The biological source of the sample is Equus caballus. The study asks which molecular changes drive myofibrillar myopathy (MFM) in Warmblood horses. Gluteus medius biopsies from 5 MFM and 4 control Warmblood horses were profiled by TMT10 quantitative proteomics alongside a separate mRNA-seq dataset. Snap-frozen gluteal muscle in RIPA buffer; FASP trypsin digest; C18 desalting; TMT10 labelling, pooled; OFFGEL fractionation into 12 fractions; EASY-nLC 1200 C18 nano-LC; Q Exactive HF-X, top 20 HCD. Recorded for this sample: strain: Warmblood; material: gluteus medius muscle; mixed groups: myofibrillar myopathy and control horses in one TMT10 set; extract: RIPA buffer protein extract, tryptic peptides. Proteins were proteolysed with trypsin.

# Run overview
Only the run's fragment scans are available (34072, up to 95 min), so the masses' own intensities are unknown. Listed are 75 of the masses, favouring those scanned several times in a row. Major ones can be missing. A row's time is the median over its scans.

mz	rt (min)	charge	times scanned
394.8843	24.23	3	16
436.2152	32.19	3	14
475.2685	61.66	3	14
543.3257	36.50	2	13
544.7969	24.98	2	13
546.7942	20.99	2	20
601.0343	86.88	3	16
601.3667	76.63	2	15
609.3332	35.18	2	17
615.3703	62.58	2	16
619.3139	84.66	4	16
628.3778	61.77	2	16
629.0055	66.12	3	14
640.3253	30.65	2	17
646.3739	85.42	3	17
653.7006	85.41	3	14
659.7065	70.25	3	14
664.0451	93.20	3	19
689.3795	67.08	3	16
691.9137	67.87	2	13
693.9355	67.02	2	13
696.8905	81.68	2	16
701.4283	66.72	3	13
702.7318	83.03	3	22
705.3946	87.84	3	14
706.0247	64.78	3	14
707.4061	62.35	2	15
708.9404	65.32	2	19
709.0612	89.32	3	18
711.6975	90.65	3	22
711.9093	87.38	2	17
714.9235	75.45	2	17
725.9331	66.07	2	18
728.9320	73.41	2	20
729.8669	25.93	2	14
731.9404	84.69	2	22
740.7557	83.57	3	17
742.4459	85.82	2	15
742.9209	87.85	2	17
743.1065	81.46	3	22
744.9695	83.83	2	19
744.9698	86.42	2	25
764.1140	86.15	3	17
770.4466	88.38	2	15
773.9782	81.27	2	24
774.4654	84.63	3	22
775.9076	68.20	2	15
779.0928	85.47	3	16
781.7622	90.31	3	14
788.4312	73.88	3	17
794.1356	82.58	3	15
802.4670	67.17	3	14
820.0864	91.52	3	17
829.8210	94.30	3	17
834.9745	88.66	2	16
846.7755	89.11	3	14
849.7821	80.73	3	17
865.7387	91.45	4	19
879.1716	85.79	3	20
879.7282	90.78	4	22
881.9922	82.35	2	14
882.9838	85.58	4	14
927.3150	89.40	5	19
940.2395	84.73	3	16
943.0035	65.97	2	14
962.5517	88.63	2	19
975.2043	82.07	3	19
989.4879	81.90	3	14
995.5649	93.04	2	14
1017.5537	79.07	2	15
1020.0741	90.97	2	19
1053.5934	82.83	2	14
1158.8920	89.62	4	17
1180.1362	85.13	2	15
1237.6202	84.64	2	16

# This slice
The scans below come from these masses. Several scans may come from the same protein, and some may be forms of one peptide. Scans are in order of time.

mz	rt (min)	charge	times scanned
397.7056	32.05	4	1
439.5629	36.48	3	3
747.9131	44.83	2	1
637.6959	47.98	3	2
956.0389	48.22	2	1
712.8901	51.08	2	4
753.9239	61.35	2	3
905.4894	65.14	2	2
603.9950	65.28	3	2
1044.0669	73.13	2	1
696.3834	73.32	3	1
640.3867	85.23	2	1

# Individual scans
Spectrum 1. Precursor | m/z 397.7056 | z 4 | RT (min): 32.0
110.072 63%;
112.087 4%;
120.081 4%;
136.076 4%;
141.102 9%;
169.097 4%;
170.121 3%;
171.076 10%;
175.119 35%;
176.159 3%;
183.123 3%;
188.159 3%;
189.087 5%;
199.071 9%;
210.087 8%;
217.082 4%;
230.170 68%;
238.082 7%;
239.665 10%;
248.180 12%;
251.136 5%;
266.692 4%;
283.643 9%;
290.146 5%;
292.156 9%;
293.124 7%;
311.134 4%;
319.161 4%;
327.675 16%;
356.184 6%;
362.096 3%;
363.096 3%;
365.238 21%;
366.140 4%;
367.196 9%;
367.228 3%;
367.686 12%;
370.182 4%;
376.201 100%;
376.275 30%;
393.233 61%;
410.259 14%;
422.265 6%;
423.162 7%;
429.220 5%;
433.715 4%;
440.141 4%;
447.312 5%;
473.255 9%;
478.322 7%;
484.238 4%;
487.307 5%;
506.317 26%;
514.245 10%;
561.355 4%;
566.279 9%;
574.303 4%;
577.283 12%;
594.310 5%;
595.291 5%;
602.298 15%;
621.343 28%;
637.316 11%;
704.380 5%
ID: (+229.16)-YIDTDPAHRDR
Reliability: confident, 99%
Ion assignments: 110.072: imm H | 112.087: imm R-NH3 | 136.076: imm Y | 141.102: internal-PA-CO | 169.097: internal-PA | 175.119: y1 | 189.087: internal-DT-CO | 199.071: internal-DT-H2O | 217.082: internal-DT | 230.170: tag ion | 251.136: y6^3+ | 283.643: y4-NH3^2+ | 290.146: y2 | 292.156: y4^2+ | 319.161: y5-NH3^2+ | 327.675: y5^2+ | 365.238: a1 | 367.196: y6-H2O^2+ | 367.686: y6-NH3^2+ | 376.201: y6^2+ | 393.233: b1 | 429.220: y3-NH3 | 433.715: y7^2+ | 478.322: a2 | 484.238: y8^2+ | 506.317: b2 | 566.279: y4-NH3 | 577.283: internal-PAHRD | 621.343: b3 | 637.316: y5-NH3 | 704.380: b4-H2O

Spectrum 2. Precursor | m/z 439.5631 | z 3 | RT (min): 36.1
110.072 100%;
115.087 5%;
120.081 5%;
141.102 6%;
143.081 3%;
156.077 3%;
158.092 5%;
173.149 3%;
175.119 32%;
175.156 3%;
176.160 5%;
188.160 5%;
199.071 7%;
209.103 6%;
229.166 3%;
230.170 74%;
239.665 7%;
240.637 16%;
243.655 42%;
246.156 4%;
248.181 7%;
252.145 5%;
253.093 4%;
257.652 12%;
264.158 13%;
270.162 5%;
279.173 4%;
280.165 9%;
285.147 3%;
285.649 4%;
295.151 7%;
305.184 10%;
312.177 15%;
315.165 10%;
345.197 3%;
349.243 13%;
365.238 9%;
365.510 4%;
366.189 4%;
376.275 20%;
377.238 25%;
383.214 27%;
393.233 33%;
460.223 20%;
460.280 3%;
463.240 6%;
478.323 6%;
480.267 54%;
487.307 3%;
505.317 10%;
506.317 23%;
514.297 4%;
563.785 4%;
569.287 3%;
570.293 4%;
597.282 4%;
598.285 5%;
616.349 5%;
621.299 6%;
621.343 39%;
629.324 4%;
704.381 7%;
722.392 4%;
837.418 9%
Relative to scan 1, this peptide measures about 271.13 Da lighter. Shared peaks include that scan's b1, b2, b3 and y1. Moved by the same mass, divided by the ion's charge: that scan's y6^2+ to 240.637 (y4^2+ here).
ID: (+229.16)-YIDTDPAHR
Reliability: confident, 99%
Ion assignments: 110.072: imm H | 158.092: y1-NH3 | 175.119: y1 | 209.103: internal-AH | 230.170: tag ion | 240.637: y4^2+ | 295.151: y2-NH3 | 312.177: y2 | 365.238: a1 | 366.189: y3-NH3 | 383.214: y3 | 393.233: b1 | 463.240: y4-NH3 | 478.323: a2 | 480.267: y4 | 506.317: b2 | 621.343: b3 | 704.381: b4-H2O | 722.392: b4 | 837.418: b5

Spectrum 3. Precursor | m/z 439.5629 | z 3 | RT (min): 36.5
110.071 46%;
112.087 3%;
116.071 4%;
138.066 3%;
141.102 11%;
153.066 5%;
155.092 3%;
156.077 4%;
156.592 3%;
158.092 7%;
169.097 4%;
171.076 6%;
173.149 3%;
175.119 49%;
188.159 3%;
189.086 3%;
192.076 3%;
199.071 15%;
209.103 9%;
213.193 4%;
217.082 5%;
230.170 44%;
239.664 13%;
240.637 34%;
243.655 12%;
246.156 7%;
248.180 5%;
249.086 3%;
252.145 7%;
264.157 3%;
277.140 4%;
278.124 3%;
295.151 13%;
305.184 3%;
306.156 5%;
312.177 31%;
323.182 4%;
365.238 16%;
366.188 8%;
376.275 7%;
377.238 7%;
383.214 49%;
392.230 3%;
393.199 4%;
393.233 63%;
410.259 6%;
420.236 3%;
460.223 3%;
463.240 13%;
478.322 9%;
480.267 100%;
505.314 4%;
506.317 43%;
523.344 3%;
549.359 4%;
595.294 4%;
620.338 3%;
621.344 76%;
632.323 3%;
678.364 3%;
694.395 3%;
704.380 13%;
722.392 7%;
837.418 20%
Same precursor as scan 2 and at about the same time. The peaks in common include that scan's b3, b4, b5, y1, y2, y3, y4 and y4^2+.
ID: (+229.16)-YIDTDPAHR
Reliability: confident, 99%
Ion assignments: 110.071: imm H | 112.087: imm R-NH3 | 141.102: internal-PA-CO | 156.592: y2^2+ | 158.092: y1-NH3 | 169.097: internal-PA | 175.119: y1 | 189.086: internal-DT-CO | 199.071: internal-DT-H2O | 209.103: internal-AH | 217.082: internal-DT | 230.170: tag ion | 240.637: y4^2+ | 295.151: y2-NH3 | 306.156: internal-PAH | 312.177: y2 | 365.238: a1 | 366.188: y3-NH3 | 383.214: y3 | 393.233: b1 | 463.240: y4-NH3 | 478.322: a2 | 480.267: y4 | 506.317: b2 | 595.294: y5 | 621.344: b3 | 694.395: a4 | 704.380: b4-H2O | 722.392: b4 | 837.418: b5

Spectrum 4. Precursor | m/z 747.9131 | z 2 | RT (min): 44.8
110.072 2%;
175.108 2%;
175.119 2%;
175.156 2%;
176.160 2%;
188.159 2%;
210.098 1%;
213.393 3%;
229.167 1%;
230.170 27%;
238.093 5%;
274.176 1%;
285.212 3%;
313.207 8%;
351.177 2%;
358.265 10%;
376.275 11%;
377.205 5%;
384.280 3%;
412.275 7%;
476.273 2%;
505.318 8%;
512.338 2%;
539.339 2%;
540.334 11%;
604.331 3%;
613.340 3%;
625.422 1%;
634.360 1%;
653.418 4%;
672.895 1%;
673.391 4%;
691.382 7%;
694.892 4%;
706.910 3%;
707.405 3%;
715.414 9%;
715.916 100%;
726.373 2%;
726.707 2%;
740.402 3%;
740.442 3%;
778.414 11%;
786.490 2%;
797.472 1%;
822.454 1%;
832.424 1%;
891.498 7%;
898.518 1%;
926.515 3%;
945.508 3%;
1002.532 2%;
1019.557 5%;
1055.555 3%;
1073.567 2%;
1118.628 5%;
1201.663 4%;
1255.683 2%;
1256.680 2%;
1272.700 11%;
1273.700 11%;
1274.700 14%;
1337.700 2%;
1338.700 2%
ID: (+229.16)-M(+15.99)VQLSGEEK(+229.16)
Reliability: confident, 99%
Ion assignments: 230.170: tag ion | 358.265: y1-H2O | 376.275: y1 | 377.205: b1 | 412.275: b2-CH4SO | 476.273: b2 | 505.318: y2 | 540.334: b3-CH4SO | 604.331: b3 | 634.360: y3 | 653.418: b4-CH4SO | 691.382: y4 | 715.916: parent-CH4SO^2+ | 778.414: y5 | 797.472: b6-CH4SO | 891.498: y6 | 926.515: b7-CH4SO | 1002.532: y7-NH3 | 1019.557: y7 | 1055.555: b8-CH4SO | 1118.628: y8

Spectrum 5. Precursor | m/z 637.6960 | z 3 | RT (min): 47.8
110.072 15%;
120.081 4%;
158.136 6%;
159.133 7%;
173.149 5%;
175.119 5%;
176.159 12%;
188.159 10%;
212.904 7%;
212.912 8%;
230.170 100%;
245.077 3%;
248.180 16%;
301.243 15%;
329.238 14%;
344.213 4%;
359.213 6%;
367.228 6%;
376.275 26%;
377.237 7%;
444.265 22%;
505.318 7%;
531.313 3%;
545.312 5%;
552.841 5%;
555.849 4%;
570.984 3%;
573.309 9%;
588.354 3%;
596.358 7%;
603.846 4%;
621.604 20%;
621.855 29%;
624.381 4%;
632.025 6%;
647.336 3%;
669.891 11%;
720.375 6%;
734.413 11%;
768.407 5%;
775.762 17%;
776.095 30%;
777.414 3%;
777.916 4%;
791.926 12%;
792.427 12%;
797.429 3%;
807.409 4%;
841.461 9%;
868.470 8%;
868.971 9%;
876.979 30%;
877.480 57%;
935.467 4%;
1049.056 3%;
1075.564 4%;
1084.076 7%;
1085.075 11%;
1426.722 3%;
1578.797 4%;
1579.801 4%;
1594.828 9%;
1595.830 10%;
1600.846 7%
ID: (+229.16)-VDEFSGANK(+229.16)EK(+229.16)
Reliability: confident, 99%
Ion assignments: 120.081: imm F | 230.170: tag ion | 301.243: a1 | 329.238: b1 | 376.275: y1 | 444.265: b2 | 505.318: y2 | 545.312: a3 | 552.841: y6^2+ | 573.309: b3 | 596.358: y7^2+ | 632.025: parent-NH3^3+ | 669.891: y8^2+ | 720.375: b4 | 734.413: y9^2+ | 768.407: b10^2+ | 791.926: y10^2+ | 792.427: y10^2+ 13C | 807.409: b5 | 935.467: b7

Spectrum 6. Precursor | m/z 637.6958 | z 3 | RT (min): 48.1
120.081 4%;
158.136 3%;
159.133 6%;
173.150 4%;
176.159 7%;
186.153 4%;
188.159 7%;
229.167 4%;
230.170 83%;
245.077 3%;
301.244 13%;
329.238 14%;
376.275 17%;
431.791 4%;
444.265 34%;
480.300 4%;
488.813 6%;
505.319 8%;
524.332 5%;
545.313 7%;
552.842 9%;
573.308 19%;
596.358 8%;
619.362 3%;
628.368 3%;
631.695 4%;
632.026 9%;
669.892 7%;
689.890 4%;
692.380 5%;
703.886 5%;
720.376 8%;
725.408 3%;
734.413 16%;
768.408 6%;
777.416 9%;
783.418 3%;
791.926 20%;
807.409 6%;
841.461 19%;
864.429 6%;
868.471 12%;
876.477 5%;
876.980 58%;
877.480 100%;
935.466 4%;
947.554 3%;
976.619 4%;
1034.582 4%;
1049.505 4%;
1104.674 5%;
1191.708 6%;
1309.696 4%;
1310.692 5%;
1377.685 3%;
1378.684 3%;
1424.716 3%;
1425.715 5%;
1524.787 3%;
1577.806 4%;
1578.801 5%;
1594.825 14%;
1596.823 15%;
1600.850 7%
Same precursor as scan 5 and at about the same time. Shared peaks include that scan's b10^2+, y1, y2, y6^2+, y7^2+, y8^2+, y9^2+ and y10^2+.
ID: (+229.16)-VDEFSGANK(+229.16)EK(+229.16)
Reliability: confident, 99%
Ion assignments: 120.081: imm F | 230.170: tag ion | 301.244: a1 | 329.238: b1 | 376.275: y1 | 431.791: y3^2+ | 444.265: b2 | 480.300: y4-NH3^2+ | 488.813: y4^2+ | 505.319: y2 | 524.332: y5^2+ | 545.313: a3 | 552.842: y6^2+ | 573.308: b3 | 596.358: y7^2+ | 631.695: parent-H2O^3+ | 632.026: parent-NH3^3+ | 669.892: y8^2+ | 692.380: a4 | 703.886: b9^2+ | 720.376: b4 | 725.408: y9-H2O^2+ | 734.413: y9^2+ | 768.408: b10^2+ | 783.418: y10-NH3^2+ | 791.926: y10^2+ | 807.409: b5 | 864.429: b6 | 935.466: b7 | 976.619: y4 | 1049.505: b8 | 1104.674: y6 | 1191.708: y7

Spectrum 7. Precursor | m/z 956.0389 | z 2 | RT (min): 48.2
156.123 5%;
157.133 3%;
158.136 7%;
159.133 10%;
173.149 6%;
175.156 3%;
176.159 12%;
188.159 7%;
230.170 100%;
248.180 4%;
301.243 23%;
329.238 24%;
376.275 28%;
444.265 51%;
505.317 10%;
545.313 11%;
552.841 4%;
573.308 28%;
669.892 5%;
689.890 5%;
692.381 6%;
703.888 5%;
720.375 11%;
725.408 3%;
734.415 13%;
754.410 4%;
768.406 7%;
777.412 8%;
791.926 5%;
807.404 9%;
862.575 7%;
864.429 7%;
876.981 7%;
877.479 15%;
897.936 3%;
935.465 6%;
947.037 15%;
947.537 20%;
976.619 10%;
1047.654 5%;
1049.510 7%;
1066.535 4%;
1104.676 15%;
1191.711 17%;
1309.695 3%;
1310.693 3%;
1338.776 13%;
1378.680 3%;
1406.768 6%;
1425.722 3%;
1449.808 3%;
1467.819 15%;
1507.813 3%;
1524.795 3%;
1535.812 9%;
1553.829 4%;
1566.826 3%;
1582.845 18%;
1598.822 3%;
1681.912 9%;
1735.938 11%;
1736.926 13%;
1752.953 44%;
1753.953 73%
The same neutral mass as scan 6, at another charge and at about the same time. The peaks in common include that scan's y2, y4, y6, y6^2+, y7, y8^2+, y9^2+ and y10^2+.
ID: (+229.16)-VDEFSGANK(+229.16)EK(+229.16)
Reliability: confident, 99%
Ion assignments: 230.170: tag ion | 301.243: a1 | 329.238: b1 | 376.275: y1 | 444.265: b2 | 505.317: y2 | 545.313: a3 | 552.841: y6^2+ | 573.308: b3 | 669.892: y8^2+ | 692.381: a4 | 703.888: b9^2+ | 720.375: b4 | 725.408: y9-H2O^2+ | 734.415: y9^2+ | 768.406: b10^2+ | 791.926: y10^2+ | 807.404: b5 | 862.575: y3 | 864.429: b6 | 935.465: b7 | 947.037: parent-H2O^2+ | 947.537: parent-NH3^2+ | 976.619: y4 | 1047.654: y5 | 1049.510: b8 | 1104.676: y6 | 1191.711: y7 | 1338.776: y8 | 1406.768: b9 | 1449.808: y9-H2O | 1467.819: y9 | 1507.813: a10 | 1535.812: b10 | 1582.845: y10

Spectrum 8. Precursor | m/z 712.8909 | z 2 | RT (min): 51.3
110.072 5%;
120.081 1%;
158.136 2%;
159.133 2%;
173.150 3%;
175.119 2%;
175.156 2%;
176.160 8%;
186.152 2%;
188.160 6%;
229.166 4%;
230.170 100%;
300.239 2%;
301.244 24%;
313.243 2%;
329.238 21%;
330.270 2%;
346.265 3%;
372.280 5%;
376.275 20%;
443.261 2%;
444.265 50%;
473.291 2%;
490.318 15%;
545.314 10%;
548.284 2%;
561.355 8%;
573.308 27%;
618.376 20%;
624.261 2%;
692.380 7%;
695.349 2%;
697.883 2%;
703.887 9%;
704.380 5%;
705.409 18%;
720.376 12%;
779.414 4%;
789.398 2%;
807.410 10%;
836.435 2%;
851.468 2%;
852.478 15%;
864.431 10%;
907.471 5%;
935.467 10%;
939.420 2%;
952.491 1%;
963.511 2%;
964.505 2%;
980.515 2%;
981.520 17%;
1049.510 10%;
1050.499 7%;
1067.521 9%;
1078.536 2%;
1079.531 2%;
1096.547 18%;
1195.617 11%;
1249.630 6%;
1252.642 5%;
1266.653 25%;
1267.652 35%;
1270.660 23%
Relative to scan 7, this peptide measures about 486.30 Da lighter. The peaks in common include scan 7's b2, b3, b4, b5, b6, b7, b8 and y1. Shifted by that mass: that scan's y4 to 490.318 (y2 here), y5 to 561.355 (y3 here), y6 to 618.376 (y4 here), y7 to 705.409 (y5 here), y8 to 852.478 (y6 here).
ID: (+229.16)-VDEFSGANK(+229.16)
Reliability: confident, 99%
Ion assignments: 120.081: imm F | 230.170: tag ion | 301.244: a1 | 329.238: b1 | 376.275: y1 | 444.265: b2 | 473.291: y2-NH3 | 490.318: y2 | 545.314: a3 | 561.355: y3 | 573.308: b3 | 618.376: y4 | 692.380: a4 | 703.887: parent-H2O^2+ | 704.380: parent-NH3^2+ | 705.409: y5 | 720.376: b4 | 779.414: a5 | 789.398: b5-H2O | 807.410: b5 | 836.435: a6 | 852.478: y6 | 864.431: b6 | 907.471: a7 | 935.467: b7 | 963.511: y7-H2O | 981.520: y7 | 1049.510: b8 | 1078.536: y8-H2O | 1079.531: y8-H2O 13C | 1096.547: y8

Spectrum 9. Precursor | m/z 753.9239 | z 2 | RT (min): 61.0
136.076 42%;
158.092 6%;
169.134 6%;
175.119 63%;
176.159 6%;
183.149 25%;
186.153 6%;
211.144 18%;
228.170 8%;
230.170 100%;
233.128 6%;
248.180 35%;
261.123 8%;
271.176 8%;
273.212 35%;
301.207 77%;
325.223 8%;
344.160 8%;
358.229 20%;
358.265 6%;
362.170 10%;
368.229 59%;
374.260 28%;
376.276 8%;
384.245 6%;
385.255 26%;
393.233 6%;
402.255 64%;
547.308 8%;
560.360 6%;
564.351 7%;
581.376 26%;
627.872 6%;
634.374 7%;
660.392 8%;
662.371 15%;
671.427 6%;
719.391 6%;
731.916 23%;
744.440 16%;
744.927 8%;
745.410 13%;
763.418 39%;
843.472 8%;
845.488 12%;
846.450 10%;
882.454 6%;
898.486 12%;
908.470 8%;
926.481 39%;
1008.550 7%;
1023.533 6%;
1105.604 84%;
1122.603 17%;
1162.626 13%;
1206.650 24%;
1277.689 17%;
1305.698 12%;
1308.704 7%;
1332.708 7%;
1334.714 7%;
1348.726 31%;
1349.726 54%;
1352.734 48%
ID: (+229.16)-ATPYTYPVPLR
Reliability: confident, 99%
Ion assignments: 136.076: imm Y | 158.092: y1-NH3 | 175.119: y1 | 183.149: internal-PL-CO | 211.144: internal-PL | 230.170: tag ion | 233.128: internal-PY-CO | 261.123: internal-PY | 271.176: y2-NH3 | 273.212: a1 | 301.207: b1 | 344.160: internal-TPY-H2O | 362.170: internal-TPY | 368.229: y3-NH3 | 374.260: a2 | 384.245: b2-H2O | 385.255: y3 | 402.255: b2 | 564.351: y5-NH3 | 581.376: y5 | 634.374: a4 | 662.371: b4 | 744.440: y6 | 744.927: parent-H2O^2+ | 745.410: parent-NH3^2+ | 763.418: b5 | 845.488: y7 | 898.486: a6 | 908.470: b6-H2O | 926.481: b6 | 1008.550: y8 | 1023.533: b7 | 1105.604: y9 | 1122.603: b8 | 1206.650: y10

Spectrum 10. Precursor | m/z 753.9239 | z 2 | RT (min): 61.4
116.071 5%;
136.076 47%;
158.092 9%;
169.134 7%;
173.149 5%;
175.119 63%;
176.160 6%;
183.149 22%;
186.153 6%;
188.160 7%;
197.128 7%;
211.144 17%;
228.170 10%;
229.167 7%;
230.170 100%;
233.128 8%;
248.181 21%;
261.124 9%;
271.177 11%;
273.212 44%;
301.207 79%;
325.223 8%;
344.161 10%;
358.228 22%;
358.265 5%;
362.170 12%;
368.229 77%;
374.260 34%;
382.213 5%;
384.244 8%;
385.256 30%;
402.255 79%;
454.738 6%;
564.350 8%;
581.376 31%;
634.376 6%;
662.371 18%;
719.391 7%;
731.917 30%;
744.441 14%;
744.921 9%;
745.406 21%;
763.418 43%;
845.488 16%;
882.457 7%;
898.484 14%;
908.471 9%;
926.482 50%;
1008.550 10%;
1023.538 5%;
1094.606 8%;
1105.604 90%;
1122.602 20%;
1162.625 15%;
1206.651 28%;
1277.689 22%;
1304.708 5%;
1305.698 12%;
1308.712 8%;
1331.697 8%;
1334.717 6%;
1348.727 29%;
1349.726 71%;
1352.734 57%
Same precursor as scan 9 and at about the same time. The peaks in common include scan 9's y1, y3, y5, y6, y7, y8, y9 and y10.
ID: (+229.16)-ATPYTYPVPLR
Reliability: confident, 99%
Ion assignments: 136.076: imm Y | 158.092: y1-NH3 | 169.134: internal-PV-CO | 175.119: y1 | 183.149: internal-PL-CO | 197.128: internal-PV | 211.144: internal-PL | 230.170: tag ion | 233.128: internal-PY-CO | 261.124: internal-PY | 271.177: y2-NH3 | 273.212: a1 | 301.207: b1 | 344.161: internal-TPY-H2O | 362.170: internal-TPY | 368.229: y3-NH3 | 374.260: a2 | 384.244: b2-H2O | 385.256: y3 | 402.255: b2 | 564.350: y5-NH3 | 581.376: y5 | 634.376: a4 | 662.371: b4 | 744.441: y6 | 744.921: parent-H2O^2+ | 763.418: b5 | 845.488: y7 | 898.484: a6 | 908.471: b6-H2O | 926.482: b6 | 1008.550: y8 | 1023.538: b7 | 1094.606: a8 | 1105.604: y9 | 1122.602: b8 | 1206.651: y10

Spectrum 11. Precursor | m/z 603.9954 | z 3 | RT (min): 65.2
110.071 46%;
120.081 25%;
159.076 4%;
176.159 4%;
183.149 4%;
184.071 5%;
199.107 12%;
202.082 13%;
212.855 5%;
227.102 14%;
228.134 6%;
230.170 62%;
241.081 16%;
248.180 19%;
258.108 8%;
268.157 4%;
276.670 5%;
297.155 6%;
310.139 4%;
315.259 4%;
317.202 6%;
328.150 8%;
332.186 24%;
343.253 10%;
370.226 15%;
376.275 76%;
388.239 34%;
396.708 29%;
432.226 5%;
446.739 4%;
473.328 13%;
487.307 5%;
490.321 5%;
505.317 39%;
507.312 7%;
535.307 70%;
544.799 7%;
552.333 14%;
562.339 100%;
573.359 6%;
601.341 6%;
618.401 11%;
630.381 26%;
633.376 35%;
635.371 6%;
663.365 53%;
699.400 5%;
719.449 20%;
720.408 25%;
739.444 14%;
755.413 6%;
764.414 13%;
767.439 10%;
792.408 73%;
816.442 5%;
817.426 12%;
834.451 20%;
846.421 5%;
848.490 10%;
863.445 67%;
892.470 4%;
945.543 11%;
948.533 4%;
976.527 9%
ID: (+229.16)-SAFQEALNSAGEK(+229.16)
Reliability: confident, 99%
Ion assignments: 120.081: imm F | 159.076: internal-SA | 184.071: internal-NS-H2O | 202.082: internal-NS | 228.134: internal-LN | 230.170: tag ion | 258.108: internal-QE | 317.202: b1 | 370.226: b2-H2O | 376.275: y1 | 388.239: b2 | 487.307: y2-H2O | 505.317: y2 | 507.312: a3 | 535.307: b3 | 562.339: y3 | 633.376: y4 | 635.371: a4 | 663.365: b4 | 720.408: y5 | 764.414: a5 | 792.408: b5 | 816.442: y6-H2O | 817.426: y6-NH3 | 834.451: y6 | 846.421: b6-NH3 | 863.445: b6 | 948.533: a7 | 976.527: b7

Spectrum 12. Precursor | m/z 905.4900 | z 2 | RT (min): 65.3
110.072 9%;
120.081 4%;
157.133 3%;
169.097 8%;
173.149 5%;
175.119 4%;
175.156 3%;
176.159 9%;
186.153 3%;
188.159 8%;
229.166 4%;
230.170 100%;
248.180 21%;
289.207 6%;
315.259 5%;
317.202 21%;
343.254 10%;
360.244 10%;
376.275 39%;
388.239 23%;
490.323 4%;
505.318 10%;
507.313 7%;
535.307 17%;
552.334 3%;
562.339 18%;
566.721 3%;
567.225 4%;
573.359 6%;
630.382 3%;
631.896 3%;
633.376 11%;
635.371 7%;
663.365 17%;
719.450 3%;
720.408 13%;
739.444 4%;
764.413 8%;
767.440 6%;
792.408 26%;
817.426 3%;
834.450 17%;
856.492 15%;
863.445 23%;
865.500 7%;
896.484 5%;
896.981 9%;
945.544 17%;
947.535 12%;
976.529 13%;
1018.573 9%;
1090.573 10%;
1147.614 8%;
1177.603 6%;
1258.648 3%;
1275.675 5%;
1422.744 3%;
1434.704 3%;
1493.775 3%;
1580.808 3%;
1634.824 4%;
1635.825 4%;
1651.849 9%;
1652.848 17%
The same neutral mass as scan 11, in a different charge state and at about the same time. Recurring here: that scan's b6, b7, y1, y2, y3, y4, y5 and y6.
ID: (+229.16)-SAFQEALNSAGEK(+229.16)
Reliability: confident, 99%
Ion assignments: 120.081: imm F | 230.170: tag ion | 289.207: a1 | 317.202: b1 | 360.244: a2 | 376.275: y1 | 388.239: b2 | 505.318: y2 | 507.313: a3 | 535.307: b3 | 562.339: y3 | 633.376: y4 | 635.371: a4 | 663.365: b4 | 720.408: y5 | 764.413: a5 | 792.408: b5 | 817.426: y6-NH3 | 834.450: y6 | 863.445: b6 | 896.484: parent-H2O^2+ | 896.981: parent-NH3^2+ | 947.535: y7 | 976.529: b7 | 1018.573: y8 | 1090.573: b8 | 1147.614: y9 | 1177.603: b9 | 1258.648: y10-NH3 | 1275.675: y10 | 1422.744: y11 | 1434.704: b12 | 1493.775: y12

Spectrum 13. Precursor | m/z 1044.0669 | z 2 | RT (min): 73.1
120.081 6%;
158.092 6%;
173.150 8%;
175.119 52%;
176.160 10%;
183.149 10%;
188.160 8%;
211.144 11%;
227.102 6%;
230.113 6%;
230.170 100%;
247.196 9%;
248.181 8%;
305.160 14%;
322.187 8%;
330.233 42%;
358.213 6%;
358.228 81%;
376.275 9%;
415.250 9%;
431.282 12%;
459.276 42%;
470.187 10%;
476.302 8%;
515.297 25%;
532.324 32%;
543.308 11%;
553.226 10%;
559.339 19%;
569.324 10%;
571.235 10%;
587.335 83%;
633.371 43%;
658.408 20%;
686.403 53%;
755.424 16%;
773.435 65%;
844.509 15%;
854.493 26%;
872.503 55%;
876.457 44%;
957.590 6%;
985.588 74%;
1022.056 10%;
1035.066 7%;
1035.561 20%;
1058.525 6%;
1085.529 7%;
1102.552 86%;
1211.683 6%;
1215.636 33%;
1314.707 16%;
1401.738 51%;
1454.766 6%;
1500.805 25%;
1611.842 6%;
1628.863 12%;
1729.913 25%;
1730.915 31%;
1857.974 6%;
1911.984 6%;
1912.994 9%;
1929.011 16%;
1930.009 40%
ID: (+229.16)-QTQVSVLPEGGETPLFR
Reliability: confident, 99%
Ion assignments: 120.081: imm F | 158.092: y1-NH3 | 175.119: y1 | 183.149: internal-LP-CO | 211.144: internal-LP | 227.102: internal-PE | 230.113: internal-TQ | 230.170: tag ion | 305.160: y2-NH3 | 322.187: y2 | 330.233: a1 | 358.213: internal-PLF | 358.228: b1 | 431.282: a2 | 459.276: b2 | 470.187: internal-PEGGE | 515.297: y4-NH3 | 532.324: y4 | 559.339: a3 | 569.324: b3-H2O | 571.235: internal-PEGGET | 587.335: b3 | 633.371: y5 | 658.408: a4 | 686.403: b4 | 755.424: b5-H2O | 773.435: b5 | 844.509: a6 | 854.493: b6-H2O | 872.503: b6 | 876.457: y8 | 957.590: a7 | 985.588: b7 | 1035.066: parent-H2O^2+ | 1035.561: parent-NH3^2+ | 1085.529: y10-NH3 | 1102.552: y10 | 1211.683: b9 | 1215.636: y11 | 1314.707: y12 | 1401.738: y13 | 1454.766: b12 | 1500.805: y14 | 1611.842: y15-NH3 | 1628.863: y15 | 1729.913: y16 | 1730.915: y16 13C

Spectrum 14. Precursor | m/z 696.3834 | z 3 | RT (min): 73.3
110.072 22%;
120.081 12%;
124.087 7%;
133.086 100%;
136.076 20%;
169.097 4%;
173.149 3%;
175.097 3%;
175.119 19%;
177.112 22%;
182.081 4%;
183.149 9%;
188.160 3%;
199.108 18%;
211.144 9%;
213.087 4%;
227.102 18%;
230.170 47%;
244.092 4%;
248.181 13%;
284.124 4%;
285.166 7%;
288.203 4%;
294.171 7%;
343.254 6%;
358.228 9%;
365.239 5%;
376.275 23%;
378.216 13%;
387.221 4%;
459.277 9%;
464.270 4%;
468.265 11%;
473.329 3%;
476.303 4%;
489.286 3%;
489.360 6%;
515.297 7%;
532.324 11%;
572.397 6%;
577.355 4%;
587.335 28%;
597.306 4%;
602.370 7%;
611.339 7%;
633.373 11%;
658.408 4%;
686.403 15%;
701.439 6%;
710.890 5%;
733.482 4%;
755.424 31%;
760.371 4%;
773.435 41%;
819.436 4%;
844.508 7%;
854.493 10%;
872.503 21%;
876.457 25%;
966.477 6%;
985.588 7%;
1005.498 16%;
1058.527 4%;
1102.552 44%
Same neutral mass as scan 13, at another charge and at about the same time. Recurring here: that scan's b5, b6, b7, y1, y4, y5, y8 and y10.
ID: (+229.16)-QTQVSVLPEGGETPLFR
Reliability: confident, 99%
Ion assignments: 120.081: imm F | 175.119: y1 | 230.170: tag ion | 244.092: internal-EGG | 284.124: internal-PEG | 358.228: b1 | 459.277: b2 | 515.297: y4-NH3 | 532.324: y4 | 587.335: b3 | 633.373: y5 | 658.408: a4 | 686.403: b4 | 755.424: b5-H2O | 773.435: b5 | 819.436: y7 | 844.508: a6 | 854.493: b6-H2O | 872.503: b6 | 876.457: y8 | 985.588: b7 | 1005.498: y9 | 1102.552: y10

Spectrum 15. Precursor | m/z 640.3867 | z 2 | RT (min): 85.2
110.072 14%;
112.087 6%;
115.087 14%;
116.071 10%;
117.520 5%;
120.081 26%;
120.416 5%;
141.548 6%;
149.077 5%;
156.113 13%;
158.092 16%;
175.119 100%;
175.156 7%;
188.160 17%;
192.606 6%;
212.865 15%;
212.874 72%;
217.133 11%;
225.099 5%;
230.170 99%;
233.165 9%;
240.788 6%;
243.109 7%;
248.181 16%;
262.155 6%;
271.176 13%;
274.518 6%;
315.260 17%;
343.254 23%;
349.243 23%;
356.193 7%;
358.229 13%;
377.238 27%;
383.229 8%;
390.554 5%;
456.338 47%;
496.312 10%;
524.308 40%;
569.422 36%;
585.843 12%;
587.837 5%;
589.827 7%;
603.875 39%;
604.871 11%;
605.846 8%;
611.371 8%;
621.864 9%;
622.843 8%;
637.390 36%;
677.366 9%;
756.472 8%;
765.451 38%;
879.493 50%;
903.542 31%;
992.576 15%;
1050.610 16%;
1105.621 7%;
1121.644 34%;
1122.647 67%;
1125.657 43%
ID: (+229.16)-FFIQNILR
Reliability: confident, 99%
Ion assignments: 112.087: imm R-NH3 | 120.081: imm F | 158.092: y1-NH3 | 175.119: y1 | 230.170: tag ion | 271.176: y2-NH3 | 349.243: a1 | 356.193: internal-IQN | 377.238: b1 | 496.312: a2 | 524.308: b2 | 637.390: b3 | 756.472: y6 | 765.451: b4 | 879.493: b5 | 903.542: y7 | 992.576: b6

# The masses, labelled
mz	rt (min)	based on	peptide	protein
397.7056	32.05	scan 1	(+229.16)-YIDTDPAHRDR	GSN
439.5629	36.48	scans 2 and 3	(+229.16)-YIDTDPAHR	GSN
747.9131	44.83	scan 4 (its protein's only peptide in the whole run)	(+229.16)-M(+15.99)VQLSGEEK(+229.16)	HBB (or a close relative) (rests on one peptide)
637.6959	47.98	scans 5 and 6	(+229.16)-VDEFSGANK(+229.16)EK(+229.16)	TXN
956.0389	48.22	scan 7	(+229.16)-VDEFSGANK(+229.16)EK(+229.16)	TXN
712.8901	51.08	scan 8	(+229.16)-VDEFSGANK(+229.16)	TXN
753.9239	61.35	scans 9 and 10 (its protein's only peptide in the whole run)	(+229.16)-ATPYTYPVPLR	NDUFA3 (rests on one peptide)
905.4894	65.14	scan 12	(+229.16)-SAFQEALNSAGEK(+229.16)	TXN
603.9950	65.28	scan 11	(+229.16)-SAFQEALNSAGEK(+229.16)	TXN
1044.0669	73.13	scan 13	(+229.16)-QTQVSVLPEGGETPLFR	GSN
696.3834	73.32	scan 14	(+229.16)-QTQVSVLPEGGETPLFR	GSN
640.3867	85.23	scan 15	(+229.16)-FFIQNILR	IARS1

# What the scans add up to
- Scans 1, 2, 3, 13 and 14: 3 peptides of Gelsolin (GSN, Q28372). These scans cover residues 323-339 and 679-689 of its 731 residues.
- Scans 5, 6, 7, 8, 11 and 12: 3 peptides of Thioredoxin (TXN, O97508). These scans cover residues 9-21 and 86-96 of its 105 residues.